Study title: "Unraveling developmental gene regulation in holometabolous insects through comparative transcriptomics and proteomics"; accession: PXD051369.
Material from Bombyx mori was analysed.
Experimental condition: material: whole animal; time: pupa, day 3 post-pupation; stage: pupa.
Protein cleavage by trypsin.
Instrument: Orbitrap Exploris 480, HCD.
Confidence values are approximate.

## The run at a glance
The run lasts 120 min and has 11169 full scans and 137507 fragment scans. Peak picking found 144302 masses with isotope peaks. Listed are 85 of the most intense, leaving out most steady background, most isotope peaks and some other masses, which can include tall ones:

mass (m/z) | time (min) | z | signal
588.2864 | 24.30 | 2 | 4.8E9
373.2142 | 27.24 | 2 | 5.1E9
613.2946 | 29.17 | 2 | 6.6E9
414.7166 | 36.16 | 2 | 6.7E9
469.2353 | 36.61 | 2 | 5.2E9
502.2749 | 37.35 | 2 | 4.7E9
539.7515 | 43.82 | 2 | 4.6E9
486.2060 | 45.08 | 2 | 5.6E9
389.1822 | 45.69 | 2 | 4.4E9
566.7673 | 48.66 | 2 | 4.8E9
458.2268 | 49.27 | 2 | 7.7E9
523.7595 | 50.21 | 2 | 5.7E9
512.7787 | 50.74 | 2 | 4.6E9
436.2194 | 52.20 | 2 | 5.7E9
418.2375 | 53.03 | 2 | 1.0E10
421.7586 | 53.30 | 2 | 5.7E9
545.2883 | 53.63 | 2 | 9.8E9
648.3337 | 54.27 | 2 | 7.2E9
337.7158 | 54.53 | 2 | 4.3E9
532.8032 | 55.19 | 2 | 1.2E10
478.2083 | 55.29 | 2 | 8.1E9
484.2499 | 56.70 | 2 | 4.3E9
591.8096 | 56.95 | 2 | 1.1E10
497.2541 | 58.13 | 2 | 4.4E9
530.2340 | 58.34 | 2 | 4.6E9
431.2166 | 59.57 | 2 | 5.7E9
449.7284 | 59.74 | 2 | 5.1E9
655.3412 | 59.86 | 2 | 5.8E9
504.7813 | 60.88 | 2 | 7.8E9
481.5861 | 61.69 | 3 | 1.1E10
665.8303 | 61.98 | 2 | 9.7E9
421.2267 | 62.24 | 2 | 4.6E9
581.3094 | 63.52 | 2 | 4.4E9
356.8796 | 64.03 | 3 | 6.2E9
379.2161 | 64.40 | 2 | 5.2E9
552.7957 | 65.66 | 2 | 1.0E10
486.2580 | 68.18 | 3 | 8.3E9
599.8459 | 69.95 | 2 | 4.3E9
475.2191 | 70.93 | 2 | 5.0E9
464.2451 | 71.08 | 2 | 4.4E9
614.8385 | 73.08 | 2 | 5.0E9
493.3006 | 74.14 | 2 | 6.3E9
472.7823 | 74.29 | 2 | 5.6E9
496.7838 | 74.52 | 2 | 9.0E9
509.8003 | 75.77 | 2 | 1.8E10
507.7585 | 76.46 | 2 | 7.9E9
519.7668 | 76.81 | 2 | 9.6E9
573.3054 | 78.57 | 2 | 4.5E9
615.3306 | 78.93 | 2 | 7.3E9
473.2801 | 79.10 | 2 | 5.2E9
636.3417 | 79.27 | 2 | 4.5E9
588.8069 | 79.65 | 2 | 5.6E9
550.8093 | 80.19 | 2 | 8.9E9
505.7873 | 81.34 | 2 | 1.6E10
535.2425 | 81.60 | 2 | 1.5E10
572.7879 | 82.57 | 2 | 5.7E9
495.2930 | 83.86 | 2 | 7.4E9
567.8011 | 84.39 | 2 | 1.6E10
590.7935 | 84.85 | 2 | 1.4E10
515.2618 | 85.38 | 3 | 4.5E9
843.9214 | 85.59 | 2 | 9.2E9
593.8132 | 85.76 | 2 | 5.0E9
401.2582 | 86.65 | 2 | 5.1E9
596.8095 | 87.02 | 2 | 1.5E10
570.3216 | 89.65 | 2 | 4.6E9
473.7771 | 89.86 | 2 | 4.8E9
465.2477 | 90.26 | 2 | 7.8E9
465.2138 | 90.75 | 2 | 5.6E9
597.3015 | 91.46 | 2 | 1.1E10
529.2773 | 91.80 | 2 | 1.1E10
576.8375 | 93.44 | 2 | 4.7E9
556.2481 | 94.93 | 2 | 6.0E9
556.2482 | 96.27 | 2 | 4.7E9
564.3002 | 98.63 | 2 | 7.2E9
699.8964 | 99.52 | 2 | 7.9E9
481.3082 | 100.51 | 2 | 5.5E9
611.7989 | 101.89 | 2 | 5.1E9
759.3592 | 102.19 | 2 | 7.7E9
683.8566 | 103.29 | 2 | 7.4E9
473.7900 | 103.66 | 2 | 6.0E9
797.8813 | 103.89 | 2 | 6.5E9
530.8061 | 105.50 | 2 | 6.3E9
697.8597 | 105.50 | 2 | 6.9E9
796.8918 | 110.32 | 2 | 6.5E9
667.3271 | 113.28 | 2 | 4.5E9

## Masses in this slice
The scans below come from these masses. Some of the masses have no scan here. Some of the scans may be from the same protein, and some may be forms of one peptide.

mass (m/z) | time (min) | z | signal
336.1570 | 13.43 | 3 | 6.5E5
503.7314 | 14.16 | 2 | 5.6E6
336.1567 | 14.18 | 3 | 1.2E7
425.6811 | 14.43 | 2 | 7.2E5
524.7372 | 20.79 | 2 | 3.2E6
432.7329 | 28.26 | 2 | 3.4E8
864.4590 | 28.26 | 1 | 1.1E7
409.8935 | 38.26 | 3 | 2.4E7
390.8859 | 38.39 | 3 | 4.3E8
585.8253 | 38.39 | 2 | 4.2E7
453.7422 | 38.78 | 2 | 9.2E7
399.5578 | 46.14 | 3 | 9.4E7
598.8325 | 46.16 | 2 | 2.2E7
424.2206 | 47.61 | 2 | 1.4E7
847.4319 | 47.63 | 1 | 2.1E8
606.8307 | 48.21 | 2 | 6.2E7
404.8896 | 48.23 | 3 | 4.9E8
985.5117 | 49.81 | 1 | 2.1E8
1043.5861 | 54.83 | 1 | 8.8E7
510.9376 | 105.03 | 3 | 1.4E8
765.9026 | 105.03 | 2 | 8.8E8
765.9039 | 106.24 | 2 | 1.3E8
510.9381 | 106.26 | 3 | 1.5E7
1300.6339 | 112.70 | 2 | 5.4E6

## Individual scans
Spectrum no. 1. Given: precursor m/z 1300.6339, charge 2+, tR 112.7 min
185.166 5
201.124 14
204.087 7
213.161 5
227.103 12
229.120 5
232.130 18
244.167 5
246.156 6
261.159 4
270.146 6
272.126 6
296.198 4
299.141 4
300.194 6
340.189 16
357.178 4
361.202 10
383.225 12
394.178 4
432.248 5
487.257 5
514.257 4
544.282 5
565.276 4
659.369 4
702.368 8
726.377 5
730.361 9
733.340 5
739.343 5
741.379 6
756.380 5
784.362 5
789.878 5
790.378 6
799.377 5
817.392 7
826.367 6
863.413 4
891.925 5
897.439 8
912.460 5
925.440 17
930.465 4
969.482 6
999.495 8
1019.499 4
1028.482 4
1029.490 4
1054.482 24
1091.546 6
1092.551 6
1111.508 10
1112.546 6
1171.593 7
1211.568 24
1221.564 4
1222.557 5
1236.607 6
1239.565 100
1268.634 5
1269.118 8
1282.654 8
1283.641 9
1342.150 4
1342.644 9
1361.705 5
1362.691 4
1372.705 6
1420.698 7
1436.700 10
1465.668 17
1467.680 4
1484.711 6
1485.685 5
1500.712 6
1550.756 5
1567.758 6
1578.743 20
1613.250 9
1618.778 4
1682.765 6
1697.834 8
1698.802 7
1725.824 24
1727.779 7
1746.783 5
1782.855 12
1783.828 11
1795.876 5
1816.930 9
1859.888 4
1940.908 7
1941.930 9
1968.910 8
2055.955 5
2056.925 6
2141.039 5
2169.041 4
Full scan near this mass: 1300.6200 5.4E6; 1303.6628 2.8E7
Sequences that fit:
#1 RAYSSSSSVEGQPELFGWSISIVN [very strong]
Source protein: 30K protein 8 (100146102, H9J4M4)
Peak assignments: b12 = 1239.565, a12 = 1211.568, b16 = 1725.824, b10 = 1054.482, b15 = 1578.743, y2 = 232.130, b14 = 1465.668, b9 = 925.440, int(PEL) = 340.189, b17 = 1782.855, b11 = 1111.508, int(PELFGW) = 730.361, a16 = 1697.834, b18 = 1968.910, int(SIV) = 300.194, b8 = 826.367, b15^2 iso1 = 790.378, b7 = 739.343, b19 = 2055.955, b15^2 = 789.878, int(PELFG) = 544.282, a20 = 2141.039, b12-17 = 1222.557, b14^2 = 733.340, y4 = 432.248, y12 = 1361.705, a15 = 1550.756, b17^2 = 891.925, int(PELF) = 487.257, b5 = 565.276, b12-18 = 1221.564, b20 = 2169.041, b16^2 = 863.413, b19^2 = 1028.482

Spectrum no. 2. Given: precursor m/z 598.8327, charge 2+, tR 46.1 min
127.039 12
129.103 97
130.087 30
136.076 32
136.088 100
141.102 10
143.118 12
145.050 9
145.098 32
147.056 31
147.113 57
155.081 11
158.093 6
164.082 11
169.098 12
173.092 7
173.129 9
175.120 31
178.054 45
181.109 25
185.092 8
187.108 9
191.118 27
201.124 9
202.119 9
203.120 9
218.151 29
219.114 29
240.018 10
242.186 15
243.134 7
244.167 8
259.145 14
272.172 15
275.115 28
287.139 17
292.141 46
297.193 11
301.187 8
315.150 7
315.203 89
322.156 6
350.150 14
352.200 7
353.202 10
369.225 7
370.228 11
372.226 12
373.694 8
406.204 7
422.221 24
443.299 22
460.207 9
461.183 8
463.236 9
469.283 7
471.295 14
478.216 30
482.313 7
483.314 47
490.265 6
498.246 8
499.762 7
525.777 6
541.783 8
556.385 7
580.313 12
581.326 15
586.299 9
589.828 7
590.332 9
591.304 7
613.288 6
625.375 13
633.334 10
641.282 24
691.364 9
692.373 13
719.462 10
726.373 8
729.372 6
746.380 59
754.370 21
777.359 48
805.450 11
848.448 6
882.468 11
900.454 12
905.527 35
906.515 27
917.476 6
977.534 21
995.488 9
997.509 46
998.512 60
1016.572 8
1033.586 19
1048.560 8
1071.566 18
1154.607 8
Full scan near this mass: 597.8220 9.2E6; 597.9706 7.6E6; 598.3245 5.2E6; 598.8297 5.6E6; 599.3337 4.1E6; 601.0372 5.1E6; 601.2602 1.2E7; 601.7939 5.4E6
Sequences that fit:
#1 (+26.02)-HQWYLKPAK [moderate]
Source protein: 30K protein 8 (100146102, H9J4M4), if the peptide is right
Peak assignments: a1 = 136.088, y1-18 = 129.103, y3 = 315.203, y1 = 147.113, b2 = 292.141, y7 = 905.527, Imm-Y = 136.076, b3 = 478.216, y1-17 = 130.087, y2 = 218.151, b2-17 = 275.115, b4 = 641.282, y4 = 443.299, b5 = 754.370, y8 = 1033.586, b6 = 882.468, y3-18 = 297.193, b1 = 164.082, int(WYL) = 463.236, y2-17 = 201.124, b3-18 = 460.207, parent-18^2 iso1 = 590.332, a5 = 726.373, parent-18^2 = 589.828, y5 = 556.385, a4 = 613.288, b7^2 = 490.265, b8^2 = 525.777

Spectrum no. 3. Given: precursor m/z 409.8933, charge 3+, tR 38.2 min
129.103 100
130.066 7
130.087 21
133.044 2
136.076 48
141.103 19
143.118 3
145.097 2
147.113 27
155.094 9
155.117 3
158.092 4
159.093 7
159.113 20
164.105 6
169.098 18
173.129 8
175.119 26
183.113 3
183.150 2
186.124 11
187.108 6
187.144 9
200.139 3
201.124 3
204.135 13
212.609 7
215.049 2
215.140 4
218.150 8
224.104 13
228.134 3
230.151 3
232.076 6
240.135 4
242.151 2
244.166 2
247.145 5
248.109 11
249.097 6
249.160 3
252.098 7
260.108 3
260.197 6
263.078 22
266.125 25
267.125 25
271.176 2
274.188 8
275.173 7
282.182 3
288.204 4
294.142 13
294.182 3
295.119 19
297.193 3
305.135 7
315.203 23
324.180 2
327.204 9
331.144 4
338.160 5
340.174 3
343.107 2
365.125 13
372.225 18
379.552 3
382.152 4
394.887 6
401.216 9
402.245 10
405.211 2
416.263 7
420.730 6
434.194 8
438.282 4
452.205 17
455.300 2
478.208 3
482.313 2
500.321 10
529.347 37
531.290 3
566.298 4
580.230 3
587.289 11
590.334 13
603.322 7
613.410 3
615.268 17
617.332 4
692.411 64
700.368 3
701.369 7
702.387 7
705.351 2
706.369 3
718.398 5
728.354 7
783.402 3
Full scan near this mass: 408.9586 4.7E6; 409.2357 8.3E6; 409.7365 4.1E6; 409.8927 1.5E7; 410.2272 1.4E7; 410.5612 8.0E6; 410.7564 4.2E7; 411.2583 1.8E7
Sequences that fit:
#1 HQWYLK(+57.02)PAK [moderate]
Source protein: 30K protein 8 (100146102, H9J4M4), if the peptide is right
Peak assignments: y1-18 = 129.103, Imm-Y = 136.076, y1 = 147.113, b2 = 266.125, y3 = 315.203, y1-17 = 130.087, b3 = 452.205, b4 = 615.268, y4 = 500.321, b3-18 = 434.194, y2 = 218.150, b5 = 728.354, Imm-W = 159.093, b2-17 = 249.097, y5 = 613.410, int(QWY) = 478.208, y2-17 = 201.124, y2-18 = 200.139, y3-18 = 297.193, y4-17^2 = 242.151, y4-18 = 482.313

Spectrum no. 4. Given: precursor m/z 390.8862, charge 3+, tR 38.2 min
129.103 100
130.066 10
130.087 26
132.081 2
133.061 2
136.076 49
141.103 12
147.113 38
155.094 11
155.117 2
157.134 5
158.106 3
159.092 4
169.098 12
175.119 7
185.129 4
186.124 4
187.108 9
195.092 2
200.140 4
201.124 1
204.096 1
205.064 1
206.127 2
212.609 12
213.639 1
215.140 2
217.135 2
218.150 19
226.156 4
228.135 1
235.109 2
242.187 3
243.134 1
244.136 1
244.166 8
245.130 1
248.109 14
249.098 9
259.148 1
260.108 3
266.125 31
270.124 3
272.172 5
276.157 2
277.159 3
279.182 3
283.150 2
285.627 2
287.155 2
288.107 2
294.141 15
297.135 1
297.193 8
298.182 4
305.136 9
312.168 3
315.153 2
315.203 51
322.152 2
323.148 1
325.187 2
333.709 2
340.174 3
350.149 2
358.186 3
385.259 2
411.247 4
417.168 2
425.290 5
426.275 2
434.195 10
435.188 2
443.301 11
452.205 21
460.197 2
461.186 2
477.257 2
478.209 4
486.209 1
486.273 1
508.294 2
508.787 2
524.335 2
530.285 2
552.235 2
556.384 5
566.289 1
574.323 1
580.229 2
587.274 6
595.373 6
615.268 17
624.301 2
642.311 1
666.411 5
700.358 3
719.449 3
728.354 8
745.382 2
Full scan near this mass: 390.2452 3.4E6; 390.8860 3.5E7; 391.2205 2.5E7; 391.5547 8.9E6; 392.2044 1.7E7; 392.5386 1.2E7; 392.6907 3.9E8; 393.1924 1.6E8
Sequences that fit:
#1 HQWYLKPAK [very strong]
Source protein: 30K protein 8 (100146102, H9J4M4)
Peak assignments: y1-18 = 129.103, y3 = 315.203, Imm-Y = 136.076, y1 = 147.113, b2 = 266.125, y1-17 = 130.087, b3 = 452.205, y2 = 218.150, b4 = 615.268, int(PA) = 169.098, int(PA-28) = 141.103, y4 = 443.301, b3-18 = 434.195, b2-17 = 249.098, y3-18 = 297.193, b5 = 728.354, a4 = 587.274, y5 = 556.384, y4-18 = 425.290, Imm-W = 159.092, y2-18 = 200.140, int(QWY) = 478.209, int(KP) = 226.156, y3^2 = 158.106, int(LK) = 242.187, a5 = 700.358, y6 = 719.449, y4-17 = 426.275, int(WY) = 350.149, b7^2 = 477.257, y8-17^2 = 508.787, y2-17 = 201.124, y4-17^2 = 213.639

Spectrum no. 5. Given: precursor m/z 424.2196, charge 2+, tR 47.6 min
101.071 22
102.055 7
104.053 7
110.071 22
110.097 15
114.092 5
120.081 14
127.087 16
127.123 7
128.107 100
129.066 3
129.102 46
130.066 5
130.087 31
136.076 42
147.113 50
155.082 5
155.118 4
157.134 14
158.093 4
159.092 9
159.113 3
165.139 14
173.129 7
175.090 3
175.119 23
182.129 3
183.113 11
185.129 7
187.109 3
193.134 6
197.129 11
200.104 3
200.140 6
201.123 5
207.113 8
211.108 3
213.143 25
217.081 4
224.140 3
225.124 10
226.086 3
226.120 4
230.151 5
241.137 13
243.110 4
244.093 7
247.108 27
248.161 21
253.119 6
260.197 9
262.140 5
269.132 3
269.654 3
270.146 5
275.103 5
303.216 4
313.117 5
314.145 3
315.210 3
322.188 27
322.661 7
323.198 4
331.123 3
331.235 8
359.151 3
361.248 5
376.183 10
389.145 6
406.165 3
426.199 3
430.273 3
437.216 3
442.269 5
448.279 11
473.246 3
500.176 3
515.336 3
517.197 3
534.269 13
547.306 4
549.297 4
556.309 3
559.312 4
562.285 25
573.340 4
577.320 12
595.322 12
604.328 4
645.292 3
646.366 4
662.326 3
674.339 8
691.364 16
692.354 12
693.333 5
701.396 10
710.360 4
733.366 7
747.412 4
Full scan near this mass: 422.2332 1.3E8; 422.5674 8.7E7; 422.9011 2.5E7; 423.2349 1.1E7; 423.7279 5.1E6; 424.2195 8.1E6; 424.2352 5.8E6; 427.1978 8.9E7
Sequences that fit:
#1 (-17.03)-QYNQALK [very strong]
Source protein: 30K protein 8 (100146102, H9J4M4)
Peak assignments: y1 = 147.113, y1-18 = 129.102, Imm-Y = 136.076, y1-17 = 130.087, a2 = 247.108, Imm-Q = 101.071, y2 = 260.197, y3 = 331.235, b3 = 389.145, y4^2 = 230.151, b2 = 275.103, y4-17 = 442.269, y5 = 573.340, y5-17 = 556.309, int(NQA) = 314.145, b4-17 = 500.176

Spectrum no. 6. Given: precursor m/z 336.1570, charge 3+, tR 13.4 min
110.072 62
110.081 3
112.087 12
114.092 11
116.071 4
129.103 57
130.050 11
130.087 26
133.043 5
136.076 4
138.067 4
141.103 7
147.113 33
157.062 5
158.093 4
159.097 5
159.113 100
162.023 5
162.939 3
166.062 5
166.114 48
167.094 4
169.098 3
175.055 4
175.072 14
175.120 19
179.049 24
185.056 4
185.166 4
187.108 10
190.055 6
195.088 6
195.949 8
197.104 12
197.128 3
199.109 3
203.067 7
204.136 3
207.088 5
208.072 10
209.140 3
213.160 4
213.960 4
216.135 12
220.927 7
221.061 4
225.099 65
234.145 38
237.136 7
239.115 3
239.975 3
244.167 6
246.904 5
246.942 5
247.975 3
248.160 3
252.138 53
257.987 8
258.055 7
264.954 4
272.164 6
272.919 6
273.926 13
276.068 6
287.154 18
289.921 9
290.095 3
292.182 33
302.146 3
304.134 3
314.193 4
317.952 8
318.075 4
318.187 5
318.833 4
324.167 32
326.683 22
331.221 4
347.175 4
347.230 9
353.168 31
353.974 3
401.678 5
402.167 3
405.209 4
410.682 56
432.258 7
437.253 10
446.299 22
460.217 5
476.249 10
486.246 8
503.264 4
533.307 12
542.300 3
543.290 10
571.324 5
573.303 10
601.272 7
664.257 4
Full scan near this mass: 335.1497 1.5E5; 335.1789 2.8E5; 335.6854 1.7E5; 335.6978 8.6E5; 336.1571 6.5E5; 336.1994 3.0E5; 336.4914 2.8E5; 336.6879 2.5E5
Sequences that fit:
#1 SVDSDGDRR [very strong]
Source protein: 30K protein 8 (100146102, H9J4M4)
Peak assignments: a2 = 159.113, y7^2 = 410.682, y4^2 = 252.138, y2^2 = 166.114, y6^2 = 353.168, y1 = 175.120, Imm-R-17 = 112.087, b2 = 187.108, y4-17 = 486.246, y5-17 = 601.272, y7-18^2 = 401.678, y8^2 = 460.217, y1-17 = 158.093, y2-17 = 314.193, y2 = 331.221, b2-18 = 169.098, y7-17^2 = 402.167

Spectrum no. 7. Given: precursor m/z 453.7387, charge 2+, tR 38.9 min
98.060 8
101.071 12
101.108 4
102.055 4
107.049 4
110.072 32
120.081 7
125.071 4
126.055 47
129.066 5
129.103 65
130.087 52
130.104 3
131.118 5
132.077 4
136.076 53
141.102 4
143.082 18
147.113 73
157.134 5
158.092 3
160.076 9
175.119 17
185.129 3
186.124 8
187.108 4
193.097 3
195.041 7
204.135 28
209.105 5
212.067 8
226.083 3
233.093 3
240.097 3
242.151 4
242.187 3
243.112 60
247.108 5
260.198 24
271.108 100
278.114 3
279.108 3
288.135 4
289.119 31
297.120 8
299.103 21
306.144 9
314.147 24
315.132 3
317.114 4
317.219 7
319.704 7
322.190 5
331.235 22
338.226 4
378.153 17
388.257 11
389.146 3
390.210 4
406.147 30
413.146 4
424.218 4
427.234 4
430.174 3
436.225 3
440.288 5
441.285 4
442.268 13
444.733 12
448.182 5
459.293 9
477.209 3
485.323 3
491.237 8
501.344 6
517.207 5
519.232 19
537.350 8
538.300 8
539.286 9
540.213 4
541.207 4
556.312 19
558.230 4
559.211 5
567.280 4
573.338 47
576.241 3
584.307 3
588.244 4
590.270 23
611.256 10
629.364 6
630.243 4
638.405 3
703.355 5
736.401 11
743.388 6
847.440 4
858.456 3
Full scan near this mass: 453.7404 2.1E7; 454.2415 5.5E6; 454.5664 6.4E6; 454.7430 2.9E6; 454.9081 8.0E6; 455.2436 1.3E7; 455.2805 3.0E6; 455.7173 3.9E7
Relative to scan 5, the neutral mass is about 59.04 Da heavier. Recurring here: that scan's y1, y2, y3 and y5. Shifted by that mass: scan 5's b3 to 448.182.
Sequences that fit:
#1 (+42.01)-QYNQALK [strong]
Source protein: 30K protein 8 (100146102, H9J4M4)
Peak assignments: y1 = 147.113, y1-18 = 129.103, Imm-Y = 136.076, y1-17 = 130.087, y5 = 573.338, int(NQA) = 314.147, y2 = 260.198, y3 = 331.235, y5-17 = 556.312, a1 = 143.082, y4-17 = 442.268, parent-18^2 = 444.733, Imm-Q = 101.071, y6 = 736.401, y4 = 459.293, a2 = 306.144, b4-17 = 559.211, b3 = 448.182, b4-18 = 558.230, y4-18 = 441.285, b2-17 = 317.114, Imm-K = 101.108, int(NQAL) = 427.234, y2-18 = 242.187, int(YNQA) = 477.209, y1-18 iso1 = 130.104, b4 = 576.241, b3-18 = 430.174

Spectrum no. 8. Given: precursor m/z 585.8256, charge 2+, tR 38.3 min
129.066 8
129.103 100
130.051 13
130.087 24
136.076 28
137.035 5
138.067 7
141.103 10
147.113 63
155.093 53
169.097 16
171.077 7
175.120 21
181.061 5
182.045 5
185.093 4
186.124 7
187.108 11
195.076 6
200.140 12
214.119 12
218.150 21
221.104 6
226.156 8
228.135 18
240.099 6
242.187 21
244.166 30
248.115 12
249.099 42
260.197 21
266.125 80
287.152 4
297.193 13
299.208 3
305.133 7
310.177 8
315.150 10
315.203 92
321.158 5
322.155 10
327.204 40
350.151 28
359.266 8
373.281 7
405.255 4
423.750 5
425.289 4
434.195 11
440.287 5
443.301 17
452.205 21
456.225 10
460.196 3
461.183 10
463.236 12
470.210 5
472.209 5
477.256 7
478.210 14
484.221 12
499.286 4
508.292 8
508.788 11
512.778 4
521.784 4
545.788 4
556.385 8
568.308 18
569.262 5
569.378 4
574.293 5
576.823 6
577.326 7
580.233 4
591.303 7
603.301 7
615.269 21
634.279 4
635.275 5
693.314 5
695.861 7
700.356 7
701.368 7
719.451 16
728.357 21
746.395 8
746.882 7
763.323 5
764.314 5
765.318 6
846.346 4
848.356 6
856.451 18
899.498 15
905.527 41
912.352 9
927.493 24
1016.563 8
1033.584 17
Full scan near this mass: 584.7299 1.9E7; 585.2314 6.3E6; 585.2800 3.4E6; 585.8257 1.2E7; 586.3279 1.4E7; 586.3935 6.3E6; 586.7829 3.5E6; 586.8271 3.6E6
Same neutral mass as scan 4, at another charge and at about the same time. The peaks in common include scan 4's b5, b7^2, y1, y2, y3, y4, y5 and y6.
Sequences that fit:
#1 HQWYLKPAK [very strong]
Source protein: 30K protein 8 (100146102, H9J4M4)
Peak assignments: y1-18 = 129.103, y3 = 315.203, b2 = 266.125, y1 = 147.113, b2-17 = 249.099, y7 = 905.527, Imm-Y = 136.076, int(WY) = 350.151, y1-17 = 130.087, b4 = 615.269, y2 = 218.150, int(LK) = 242.187, b5 = 728.357, b3 = 452.205, b6 = 856.451, y4 = 443.301, y8 = 1033.584, int(PA) = 169.097, y6 = 719.451, int(QWY) = 478.210, y3-18 = 297.193, b2-18 = 248.115, int(WYL) = 463.236, y2-18 = 200.140, y8-17^2 = 508.788, b3-18 = 434.195, int(PA-28) = 141.103, int(WY-28) = 322.155, y5 = 556.385, y8-17 = 1016.563, int(KP) = 226.156, b7^2 = 477.256, a5 = 700.356, parent-18^2 iso1 = 577.326, parent-18^2 = 576.823, y4-18 = 425.289, b8^2 = 512.778

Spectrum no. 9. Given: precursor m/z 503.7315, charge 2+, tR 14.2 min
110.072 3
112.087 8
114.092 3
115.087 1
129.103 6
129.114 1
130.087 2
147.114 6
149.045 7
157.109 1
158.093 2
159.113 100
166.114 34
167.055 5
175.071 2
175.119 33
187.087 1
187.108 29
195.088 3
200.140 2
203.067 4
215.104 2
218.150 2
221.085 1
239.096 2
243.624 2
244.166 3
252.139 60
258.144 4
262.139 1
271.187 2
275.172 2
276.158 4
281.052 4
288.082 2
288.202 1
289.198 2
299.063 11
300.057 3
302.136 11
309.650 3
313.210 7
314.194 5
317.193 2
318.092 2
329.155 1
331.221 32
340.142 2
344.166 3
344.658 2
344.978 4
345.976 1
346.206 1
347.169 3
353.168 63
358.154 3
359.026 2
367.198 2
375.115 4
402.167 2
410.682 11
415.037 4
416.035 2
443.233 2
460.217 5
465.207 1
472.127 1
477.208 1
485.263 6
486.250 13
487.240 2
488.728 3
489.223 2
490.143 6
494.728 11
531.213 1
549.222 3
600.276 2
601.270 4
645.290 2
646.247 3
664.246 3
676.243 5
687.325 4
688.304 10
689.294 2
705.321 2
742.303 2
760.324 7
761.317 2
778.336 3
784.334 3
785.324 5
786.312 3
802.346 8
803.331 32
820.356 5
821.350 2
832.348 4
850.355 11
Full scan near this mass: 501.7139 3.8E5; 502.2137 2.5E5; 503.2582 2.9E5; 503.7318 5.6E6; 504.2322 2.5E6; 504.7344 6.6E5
The same neutral mass as scan 6, in a different charge state. Recurring here: scan 6's b2, y1, y2, y4^2, y6^2, y7^2 and y8^2.
Sequences that fit:
#1 SVDSDGDRR [very strong]
Source protein: 30K protein 8 (100146102, H9J4M4)
Peak assignments: a2 = 159.113, y6^2 = 353.168, y4^2 = 252.139, y1 = 175.119, y7-17 = 803.331, y2 = 331.221, b2 = 187.108, b3 = 302.136, y7^2 = 410.682, parent-18^2 = 494.728, y6-17 = 688.304, Imm-R-17 = 112.087, y7-18 = 802.346, y2-18 = 313.210, y4-18 = 485.263, y7 = 820.356, y2-17 = 314.194, y8^2 = 460.217, b7 = 676.243, int(DS) = 203.067, int(DSDG) = 375.115, b8 = 832.348, y5-17 = 601.270, y6-18 = 687.325, y6-18^2 = 344.166, y5^2 = 309.650, y7-17^2 = 402.167, int(DS-28) = 175.071, int(DSD) = 318.092, y1-17 = 158.093, y6-17^2 = 344.658, int(DGD) = 288.082, int(VD) = 215.104, y4-17^2 = 243.624, y1-18 = 157.109, int(GDR) = 329.155, Imm-R = 129.114

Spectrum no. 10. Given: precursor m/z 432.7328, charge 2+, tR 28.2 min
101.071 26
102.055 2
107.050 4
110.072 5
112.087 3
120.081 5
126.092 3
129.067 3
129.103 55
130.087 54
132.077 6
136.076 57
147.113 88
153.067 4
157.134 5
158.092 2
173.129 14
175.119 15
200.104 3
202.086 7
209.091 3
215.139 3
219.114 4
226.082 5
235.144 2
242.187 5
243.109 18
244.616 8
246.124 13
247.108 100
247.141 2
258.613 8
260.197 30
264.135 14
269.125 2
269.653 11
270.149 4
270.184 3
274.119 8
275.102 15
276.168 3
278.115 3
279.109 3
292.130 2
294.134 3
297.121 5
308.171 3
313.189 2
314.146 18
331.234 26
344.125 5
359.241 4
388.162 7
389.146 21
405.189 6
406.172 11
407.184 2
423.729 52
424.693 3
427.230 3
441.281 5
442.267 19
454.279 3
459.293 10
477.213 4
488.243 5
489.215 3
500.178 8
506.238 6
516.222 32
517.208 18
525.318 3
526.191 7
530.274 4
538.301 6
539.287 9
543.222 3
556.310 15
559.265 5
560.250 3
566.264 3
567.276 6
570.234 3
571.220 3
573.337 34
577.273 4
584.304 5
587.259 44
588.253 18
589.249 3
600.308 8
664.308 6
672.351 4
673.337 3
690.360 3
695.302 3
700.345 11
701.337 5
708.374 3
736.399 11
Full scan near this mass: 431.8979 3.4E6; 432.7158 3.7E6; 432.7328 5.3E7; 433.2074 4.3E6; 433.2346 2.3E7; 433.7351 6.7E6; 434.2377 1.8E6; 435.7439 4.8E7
Relative to scan 5, the neutral mass is about 17.03 Da heavier. Shared peaks include scan 5's y1, y2, y3 and y5. Shifted by that mass: that scan's b2 to 292.130, b3 to 406.172.
Sequences that fit:
#1 QYNQALK [very strong]
Source protein: 30K protein 8 (100146102, H9J4M4)
Peak assignments: y1 = 147.113, Imm-Y = 136.076, y1-18 = 129.103, y1-17 = 130.087, parent-18^2 = 423.729, b5-18 = 587.259, y5 = 573.337, b4-18 = 516.222, y2 = 260.197, y3 = 331.234, a1 = 101.071, b3-17 = 389.146, y4-17 = 442.267, b4-17 = 517.208, int(NQ) = 243.109, int(NQA) = 314.146, b2-17 = 275.102, y5-17 = 556.310, a2 = 264.135, y6 = 736.399, b6-18 = 700.345, b3 = 406.172, y4 = 459.293, b2-18 = 274.119, b3-18 = 388.162, y4-18 = 441.281, y2-18 = 242.187, int(YNQA) = 477.213, int(NQAL) = 427.230, int(QA) = 200.104, int(YN) = 278.115, b2 = 292.130, int(QAL) = 313.189
Apparently also in the isolation window: RYADAIR, 2+, precursor 432.74. Ions: y1 = 175.119, y3 = 359.241, b4 = 506.238, b5 = 577.273, b6 = 690.360, y6 = 708.374

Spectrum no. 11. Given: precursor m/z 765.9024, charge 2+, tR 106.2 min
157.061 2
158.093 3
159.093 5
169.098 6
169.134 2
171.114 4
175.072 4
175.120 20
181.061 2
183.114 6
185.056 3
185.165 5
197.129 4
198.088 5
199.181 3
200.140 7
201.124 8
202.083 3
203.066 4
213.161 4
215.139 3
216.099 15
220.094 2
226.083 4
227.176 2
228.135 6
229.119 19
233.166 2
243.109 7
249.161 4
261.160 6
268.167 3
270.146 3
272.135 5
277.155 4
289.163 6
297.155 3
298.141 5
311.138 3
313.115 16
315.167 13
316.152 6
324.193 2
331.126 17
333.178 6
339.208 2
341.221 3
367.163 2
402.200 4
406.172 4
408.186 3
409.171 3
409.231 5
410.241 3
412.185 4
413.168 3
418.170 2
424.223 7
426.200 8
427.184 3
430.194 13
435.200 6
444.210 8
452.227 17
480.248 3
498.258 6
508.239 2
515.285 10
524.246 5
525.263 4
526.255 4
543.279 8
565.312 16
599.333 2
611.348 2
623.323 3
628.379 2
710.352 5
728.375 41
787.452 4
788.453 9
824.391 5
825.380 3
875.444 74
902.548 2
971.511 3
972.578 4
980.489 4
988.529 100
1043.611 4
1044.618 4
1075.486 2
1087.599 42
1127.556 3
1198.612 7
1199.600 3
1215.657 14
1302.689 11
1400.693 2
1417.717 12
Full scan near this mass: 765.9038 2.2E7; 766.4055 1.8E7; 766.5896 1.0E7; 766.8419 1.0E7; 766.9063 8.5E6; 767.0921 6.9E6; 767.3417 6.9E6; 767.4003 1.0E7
Sequences that fit:
#1 LDSQVLFYIYNR [very strong]
Source protein: 30K protein 8 (100146102, H9J4M4)
Peak assignments: y7 = 988.529, y6 = 875.444, y8 = 1087.599, y5 = 728.375, y1 = 175.120, b2 = 229.119, y3 = 452.227, int(DSQ) = 331.126, y4 = 565.312, int(DSQ-18) = 313.115, int(SQ) = 216.099, y9 = 1215.657, int(DSQV) = 430.194, int(SQV) = 315.167, y11 = 1417.717, y10 = 1302.689, a5 = 515.285, b5 = 543.279, a2 = 201.124, b4-18 = 426.200, b4 = 444.210, int(QV-28) = 200.140, int(LFY) = 424.223, y3-17 = 435.200, int(QV) = 228.135, y2 = 289.163, b3 = 316.152, int(LF) = 261.160, b3-18 = 298.141, y2-17 = 272.135, int(VL-28) = 185.165, int(SQ-18) = 198.088, int(YI) = 277.155, int(DS-28) = 175.072, b5-18 = 525.263, int(VL) = 213.161, b5-17 = 526.255, int(YI-28) = 249.161, int(DS) = 203.066, y1-17 = 158.093, int(DS-18) = 185.056, y7-17 = 971.511, b4-17 = 427.184, int(QVL) = 341.221, int(FY) = 311.138, int(SQV-18) = 297.155, y11-17 = 1400.693, int(LF-28) = 233.166

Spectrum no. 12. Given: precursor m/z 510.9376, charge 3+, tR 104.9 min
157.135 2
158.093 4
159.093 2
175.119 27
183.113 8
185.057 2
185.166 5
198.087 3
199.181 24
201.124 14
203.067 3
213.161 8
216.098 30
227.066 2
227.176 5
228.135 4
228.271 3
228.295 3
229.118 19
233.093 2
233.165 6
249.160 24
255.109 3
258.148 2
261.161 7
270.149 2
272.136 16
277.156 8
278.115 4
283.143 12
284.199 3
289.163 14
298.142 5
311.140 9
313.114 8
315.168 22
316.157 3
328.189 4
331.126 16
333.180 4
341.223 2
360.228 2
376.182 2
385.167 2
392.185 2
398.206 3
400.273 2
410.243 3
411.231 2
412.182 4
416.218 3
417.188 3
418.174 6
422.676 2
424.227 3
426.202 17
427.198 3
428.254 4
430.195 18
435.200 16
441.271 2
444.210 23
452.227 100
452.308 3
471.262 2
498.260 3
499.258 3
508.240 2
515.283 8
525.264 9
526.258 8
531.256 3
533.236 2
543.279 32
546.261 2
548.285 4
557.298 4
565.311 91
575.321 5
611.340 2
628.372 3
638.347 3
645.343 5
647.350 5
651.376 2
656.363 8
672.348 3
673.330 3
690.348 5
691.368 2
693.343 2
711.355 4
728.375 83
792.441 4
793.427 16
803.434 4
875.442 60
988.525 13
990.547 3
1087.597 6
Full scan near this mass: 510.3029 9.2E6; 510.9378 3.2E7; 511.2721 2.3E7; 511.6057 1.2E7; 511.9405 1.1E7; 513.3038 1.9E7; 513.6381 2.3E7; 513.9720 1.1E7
The same neutral mass as scan 11, at another charge. Recurring here: that scan's y1, y2, y3, y4, y5, y6, y7 and y8.
Sequences that fit:
#1 LDSQVLFYIYNR [very strong]
Source protein: 30K protein 8 (100146102, H9J4M4)
Peak assignments: y3 = 452.227, y4 = 565.311, y5 = 728.375, y6 = 875.442, b5 = 543.279, int(SQ) = 216.098, y1 = 175.119, int(YI-28) = 249.160, b4 = 444.210, int(SQV) = 315.168, b2 = 229.118, int(DSQV) = 430.195, b4-18 = 426.202, y2-17 = 272.136, int(DSQ) = 331.126, y3-17 = 435.200, y2 = 289.163, a2 = 201.124, y7 = 988.525, int(FY-28) = 283.143, int(FY) = 311.140, b5-18 = 525.264, int(DSQ-18) = 313.114, a5 = 515.283, b6 = 656.363, b5-17 = 526.258, int(VL) = 213.161, int(YI) = 277.156, int(LF) = 261.161, y8 = 1087.597, int(LF-28) = 233.165, b3-18 = 298.142, int(VL-28) = 185.166, int(SQVL) = 428.254, int(YN) = 278.115, b7 = 803.434, y1-17 = 158.093, y5-17 = 711.355, int(QV) = 228.135, y4-17 = 548.285, int(LFY) = 424.227, int(DS) = 203.067, int(SQ-18) = 198.087, b6-18 = 638.347, a4 = 416.218, a6 = 628.372, int(DS-18) = 185.057, int(VLF) = 360.228

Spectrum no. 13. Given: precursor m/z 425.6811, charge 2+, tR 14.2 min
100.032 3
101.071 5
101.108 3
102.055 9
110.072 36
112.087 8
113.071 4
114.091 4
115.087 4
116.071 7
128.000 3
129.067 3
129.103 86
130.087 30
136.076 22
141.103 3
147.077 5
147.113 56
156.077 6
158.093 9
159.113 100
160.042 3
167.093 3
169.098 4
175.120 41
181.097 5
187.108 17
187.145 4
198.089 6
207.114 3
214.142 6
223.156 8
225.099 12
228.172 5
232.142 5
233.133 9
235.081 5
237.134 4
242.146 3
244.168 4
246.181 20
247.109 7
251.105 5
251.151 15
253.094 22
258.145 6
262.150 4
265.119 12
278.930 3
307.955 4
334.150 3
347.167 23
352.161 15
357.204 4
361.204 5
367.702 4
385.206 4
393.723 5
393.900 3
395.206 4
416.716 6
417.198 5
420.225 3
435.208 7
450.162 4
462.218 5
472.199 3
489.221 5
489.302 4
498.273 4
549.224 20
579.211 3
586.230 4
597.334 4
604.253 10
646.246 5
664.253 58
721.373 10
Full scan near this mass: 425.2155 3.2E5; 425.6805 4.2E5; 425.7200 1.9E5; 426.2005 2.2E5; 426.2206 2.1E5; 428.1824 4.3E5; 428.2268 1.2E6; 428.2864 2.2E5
Sequences that fit:
#1 SVDSDGDR [weak]
Source protein: 30K protein 8 (100146102, H9J4M4), if the peptide is right
Peak assignments: a2 = 159.113, y6 = 664.253, y1 = 175.120, y3 = 347.167, y5 = 549.224, b2 = 187.108, y1-17 = 158.093, Imm-R-17 = 112.087, y6-18 = 646.246, b2-18 = 169.098

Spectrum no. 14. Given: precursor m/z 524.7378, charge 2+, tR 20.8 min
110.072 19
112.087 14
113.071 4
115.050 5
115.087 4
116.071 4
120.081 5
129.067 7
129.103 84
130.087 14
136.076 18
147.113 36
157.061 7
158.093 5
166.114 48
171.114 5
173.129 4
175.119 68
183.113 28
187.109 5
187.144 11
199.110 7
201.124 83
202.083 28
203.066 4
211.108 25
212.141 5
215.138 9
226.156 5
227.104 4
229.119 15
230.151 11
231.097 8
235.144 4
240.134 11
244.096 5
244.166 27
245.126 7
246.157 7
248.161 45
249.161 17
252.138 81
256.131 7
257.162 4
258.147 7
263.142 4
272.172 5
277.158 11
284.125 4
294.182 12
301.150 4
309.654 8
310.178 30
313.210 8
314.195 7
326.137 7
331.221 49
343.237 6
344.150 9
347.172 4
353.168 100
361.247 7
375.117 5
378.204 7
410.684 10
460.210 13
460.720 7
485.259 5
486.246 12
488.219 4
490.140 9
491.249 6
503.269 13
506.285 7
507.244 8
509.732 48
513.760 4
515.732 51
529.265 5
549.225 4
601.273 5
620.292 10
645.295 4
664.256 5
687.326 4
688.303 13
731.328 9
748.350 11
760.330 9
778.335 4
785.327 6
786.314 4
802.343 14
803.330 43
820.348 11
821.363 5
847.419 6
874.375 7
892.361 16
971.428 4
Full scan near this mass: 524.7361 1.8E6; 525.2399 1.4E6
Against scan 6, the neutral mass is about 42.01 Da heavier. The peaks in common include that scan's y1, y2, y4^2, y6^2 and y7^2. Moved by the same mass: scan 6's b2 to 229.119.
Sequences that fit:
#1 (+42.01)-SVDSDGDRR [strong]
Source protein: 30K protein 8 (100146102, H9J4M4)
Peak assignments: y6^2 = 353.168, a2 = 201.124, y4^2 = 252.138, y1 = 175.119, parent-18^2 = 515.732, y2 = 331.221, y7-17 = 803.330, b2-18 = 211.108, b2 = 229.119, Imm-R-17 = 112.087, y7-18 = 802.343, y4 = 503.269, y6-17 = 688.303, y4-17 = 486.246, y7 = 820.348, y7^2 = 410.684, y2-18 = 313.210, y5^2 = 309.654, b3-18 = 326.137, y2-17 = 314.195, y4-18 = 485.259, y1-17 = 158.093, y5-17 = 601.273, int(DSDG) = 375.117, int(DS) = 203.066

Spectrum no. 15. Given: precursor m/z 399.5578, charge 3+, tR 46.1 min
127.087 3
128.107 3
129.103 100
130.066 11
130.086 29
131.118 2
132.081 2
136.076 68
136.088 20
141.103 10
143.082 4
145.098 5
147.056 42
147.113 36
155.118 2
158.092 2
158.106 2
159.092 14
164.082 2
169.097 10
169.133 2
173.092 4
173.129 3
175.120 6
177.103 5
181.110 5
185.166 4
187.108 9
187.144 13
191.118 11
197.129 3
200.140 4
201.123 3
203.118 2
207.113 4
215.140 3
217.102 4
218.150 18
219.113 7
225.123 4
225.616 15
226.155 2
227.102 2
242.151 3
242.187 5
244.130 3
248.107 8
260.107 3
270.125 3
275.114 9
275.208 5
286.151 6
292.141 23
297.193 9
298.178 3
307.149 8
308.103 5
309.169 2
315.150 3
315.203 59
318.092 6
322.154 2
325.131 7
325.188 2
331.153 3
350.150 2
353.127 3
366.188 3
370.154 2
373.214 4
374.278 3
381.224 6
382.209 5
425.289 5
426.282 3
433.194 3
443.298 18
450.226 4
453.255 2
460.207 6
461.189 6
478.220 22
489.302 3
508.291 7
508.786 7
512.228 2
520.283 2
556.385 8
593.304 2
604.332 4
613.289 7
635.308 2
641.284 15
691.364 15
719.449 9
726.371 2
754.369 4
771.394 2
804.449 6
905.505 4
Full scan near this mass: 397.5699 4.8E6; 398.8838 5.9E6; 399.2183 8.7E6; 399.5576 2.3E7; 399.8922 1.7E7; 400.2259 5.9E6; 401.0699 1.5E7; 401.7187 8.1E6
Relative to scan 4, this peptide measures about 26.01 Da heavier. The peaks in common include scan 4's y1, y2, y3, y3^2, y4, y5 and y6. Shifted by that mass: that scan's b2 to 292.141, b3 to 478.220, b4 to 641.284, b5 to 754.369.
Sequences that fit:
#1 (+26.02)-HQWYLKPAK [strong]
Source protein: 30K protein 8 (100146102, H9J4M4)
Peak assignments: y1-18 = 129.103, Imm-Y = 136.076, y3 = 315.203, y1 = 147.113, y1-17 = 130.086, b2 = 292.141, b3 = 478.220, a1 = 136.088, y4 = 443.298, y2 = 218.150, b4 = 641.284, Imm-W = 159.092, int(PA-28) = 141.103, int(PA) = 169.097, b2-17 = 275.114, y3-18 = 297.193, y6 = 719.449, y5 = 556.385, a4 = 613.289, y8-17^2 = 508.786, b3-18 = 460.207, b3-17 = 461.189, int(LK) = 242.187, y4-18 = 425.289, b5 = 754.369, a3 = 450.226, y2-18 = 200.140, y3-17 = 298.178, y2-17 = 201.123, b1 = 164.082, y3^2 = 158.106, int(KP) = 226.155, a5 = 726.371, int(WY) = 350.150, int(WY-28) = 322.154

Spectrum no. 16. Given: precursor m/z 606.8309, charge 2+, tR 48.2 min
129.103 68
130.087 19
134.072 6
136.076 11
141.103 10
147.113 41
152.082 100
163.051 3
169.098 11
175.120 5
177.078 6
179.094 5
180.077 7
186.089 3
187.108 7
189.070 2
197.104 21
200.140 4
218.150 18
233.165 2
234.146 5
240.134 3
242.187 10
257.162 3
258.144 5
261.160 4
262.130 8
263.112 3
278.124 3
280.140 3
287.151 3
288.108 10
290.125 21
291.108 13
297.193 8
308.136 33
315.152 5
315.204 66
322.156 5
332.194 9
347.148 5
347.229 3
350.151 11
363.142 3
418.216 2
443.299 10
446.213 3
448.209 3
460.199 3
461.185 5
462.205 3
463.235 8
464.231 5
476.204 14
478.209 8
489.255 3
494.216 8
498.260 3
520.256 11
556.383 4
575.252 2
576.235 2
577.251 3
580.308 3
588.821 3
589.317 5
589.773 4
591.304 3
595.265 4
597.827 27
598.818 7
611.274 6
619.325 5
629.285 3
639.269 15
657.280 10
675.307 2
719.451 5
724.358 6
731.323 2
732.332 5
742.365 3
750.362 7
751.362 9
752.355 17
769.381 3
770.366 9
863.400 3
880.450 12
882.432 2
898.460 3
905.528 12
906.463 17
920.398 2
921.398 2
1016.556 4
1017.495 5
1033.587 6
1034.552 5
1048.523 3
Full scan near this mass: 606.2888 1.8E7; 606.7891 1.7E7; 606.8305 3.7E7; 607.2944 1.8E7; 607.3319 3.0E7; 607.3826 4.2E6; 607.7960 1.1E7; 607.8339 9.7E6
Relative to scan 4, this peptide measures about 42.01 Da heavier. Recurring here: that scan's y1, y2, y3, y4, y5 and y6. Shifted by that mass, divided by the ion's charge: scan 4's b2 to 308.136, b3 to 494.216, b4 to 657.280, b5 to 770.366, b7^2 to 498.260.
Sequences that fit:
#1 (+42.01)-HQWYLKPAK [strong]
Source protein: 30K protein 8 (100146102, H9J4M4)
Peak assignments: a1 = 152.082, y1-18 = 129.103, y3 = 315.204, y1 = 147.113, b2 = 308.136, parent-18^2 = 597.827, b2-18 = 290.125, y1-17 = 130.087, y2 = 218.150, b5-18 = 752.355, b4-18 = 639.269, b3-18 = 476.204, b2-17 = 291.108, b6-18 = 880.450, y7 = 905.528, int(PA) = 169.098, Imm-Y = 136.076, int(WY) = 350.151, b4 = 657.280, int(LK) = 242.187, int(PA-28) = 141.103, y4 = 443.299, b5 = 770.366, int(WYL) = 463.235, int(QWY) = 478.209, y3-18 = 297.193, b3 = 494.216, b1 = 180.077, y8 = 1033.587, y6 = 719.451, int(WY-28) = 322.156, y5 = 556.383, y2-18 = 200.140, y8-17 = 1016.556, a2 = 280.140, a4 = 629.285, b7^2 = 498.260, b7-18^2 = 489.255, a5 = 742.365, b6 = 898.460

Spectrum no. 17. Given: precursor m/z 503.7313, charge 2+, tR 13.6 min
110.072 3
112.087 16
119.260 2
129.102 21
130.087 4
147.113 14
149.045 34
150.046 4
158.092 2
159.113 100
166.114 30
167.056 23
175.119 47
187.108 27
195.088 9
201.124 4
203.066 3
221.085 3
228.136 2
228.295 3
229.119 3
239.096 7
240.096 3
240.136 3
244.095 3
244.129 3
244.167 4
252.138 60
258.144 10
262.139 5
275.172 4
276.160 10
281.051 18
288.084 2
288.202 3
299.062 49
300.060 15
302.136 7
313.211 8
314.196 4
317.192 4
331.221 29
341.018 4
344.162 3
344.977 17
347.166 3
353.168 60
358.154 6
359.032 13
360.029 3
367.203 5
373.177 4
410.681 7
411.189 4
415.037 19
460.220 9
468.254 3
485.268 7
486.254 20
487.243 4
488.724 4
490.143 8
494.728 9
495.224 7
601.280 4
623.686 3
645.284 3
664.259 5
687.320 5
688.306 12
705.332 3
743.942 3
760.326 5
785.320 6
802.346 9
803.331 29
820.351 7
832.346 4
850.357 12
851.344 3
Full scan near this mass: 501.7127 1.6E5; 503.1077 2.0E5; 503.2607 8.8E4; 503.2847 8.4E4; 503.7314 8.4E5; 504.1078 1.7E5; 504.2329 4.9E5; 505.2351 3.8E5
The same precursor as scan 9. Recurring here: scan 9's b8, y1, y2, y4^2, y6^2, y7, y7^2 and y8^2.
Sequences that fit:
#1 SVDSDGDRR [very strong]
Source protein: 30K protein 8 (100146102, H9J4M4)
Peak assignments: a2 = 159.113, y6^2 = 353.168, y4^2 = 252.138, y1 = 175.119, y7-17 = 803.331, y2 = 331.221, b2 = 187.108, Imm-R-17 = 112.087, y6-17 = 688.306, parent-18^2 = 494.728, y8^2 = 460.220, y7-18 = 802.346, y2-18 = 313.211, y7^2 = 410.681, b3 = 302.136, parent-17^2 = 495.224, y7 = 820.351, y6-18 = 687.320, y2-17 = 314.196, b8 = 832.346, y6 = 705.332, int(DS) = 203.066, y6-18^2 = 344.162, int(DGD) = 288.084, y1-17 = 158.092

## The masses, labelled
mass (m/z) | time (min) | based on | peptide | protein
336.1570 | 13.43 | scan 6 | SVDSDGDRR | 30K protein 8 (H9J4M4)
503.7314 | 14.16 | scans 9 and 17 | SVDSDGDRR | 30K protein 8 (H9J4M4)
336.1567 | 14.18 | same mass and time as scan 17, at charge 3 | SVDSDGDRR | 30K protein 8 (H9J4M4)
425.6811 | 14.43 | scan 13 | SVDSDGDR (only a guess) | 30K protein 8 (H9J4M4), if the peptide is right
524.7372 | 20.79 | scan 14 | (+42.01)-SVDSDGDRR | 30K protein 8 (H9J4M4)
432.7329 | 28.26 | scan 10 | QYNQALK | 30K protein 8 (H9J4M4)
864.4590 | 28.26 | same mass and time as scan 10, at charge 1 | QYNQALK | 30K protein 8 (H9J4M4)
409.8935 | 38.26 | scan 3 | HQWYLK(+57.02)PAK (uncertain) | 30K protein 8 (H9J4M4), if the peptide is right
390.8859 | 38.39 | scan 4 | HQWYLKPAK | 30K protein 8 (H9J4M4)
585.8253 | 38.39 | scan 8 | HQWYLKPAK | 30K protein 8 (H9J4M4)
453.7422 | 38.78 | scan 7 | (+42.01)-QYNQALK | 30K protein 8 (H9J4M4)
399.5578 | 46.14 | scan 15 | (+26.02)-HQWYLKPAK | 30K protein 8 (H9J4M4)
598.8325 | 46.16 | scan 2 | (+26.02)-HQWYLKPAK (uncertain) | 30K protein 8 (H9J4M4), if the peptide is right
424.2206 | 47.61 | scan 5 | (-17.03)-QYNQALK | 30K protein 8 (H9J4M4)
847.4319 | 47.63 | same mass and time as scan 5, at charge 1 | (-17.03)-QYNQALK | 30K protein 8 (H9J4M4)
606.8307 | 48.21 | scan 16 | (+42.01)-HQWYLKPAK | 30K protein 8 (H9J4M4)
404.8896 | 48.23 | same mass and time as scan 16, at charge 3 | (+42.01)-HQWYLKPAK | 30K protein 8 (H9J4M4)
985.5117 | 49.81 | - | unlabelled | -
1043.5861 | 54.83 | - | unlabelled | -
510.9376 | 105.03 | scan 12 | LDSQVLFYIYNR | 30K protein 8 (H9J4M4)
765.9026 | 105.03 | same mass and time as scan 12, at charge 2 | LDSQVLFYIYNR | 30K protein 8 (H9J4M4)
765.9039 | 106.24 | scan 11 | LDSQVLFYIYNR | 30K protein 8 (H9J4M4)
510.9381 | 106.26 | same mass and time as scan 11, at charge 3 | LDSQVLFYIYNR | 30K protein 8 (H9J4M4)
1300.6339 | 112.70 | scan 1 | RAYSSSSSVEGQPELFGWSISIVN | 30K protein 8 (H9J4M4)

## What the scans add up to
- Scans 1, 4, 5, 6, 7, 8, 9, 10, 11, 12, 14, 15, 16 and 17: 5 peptides of 30K protein 8 (100146102, H9J4M4). These scans cover residues 200-227 and 231-262 of its 262 residues. Scans 2, 3 and 13 may belong here too.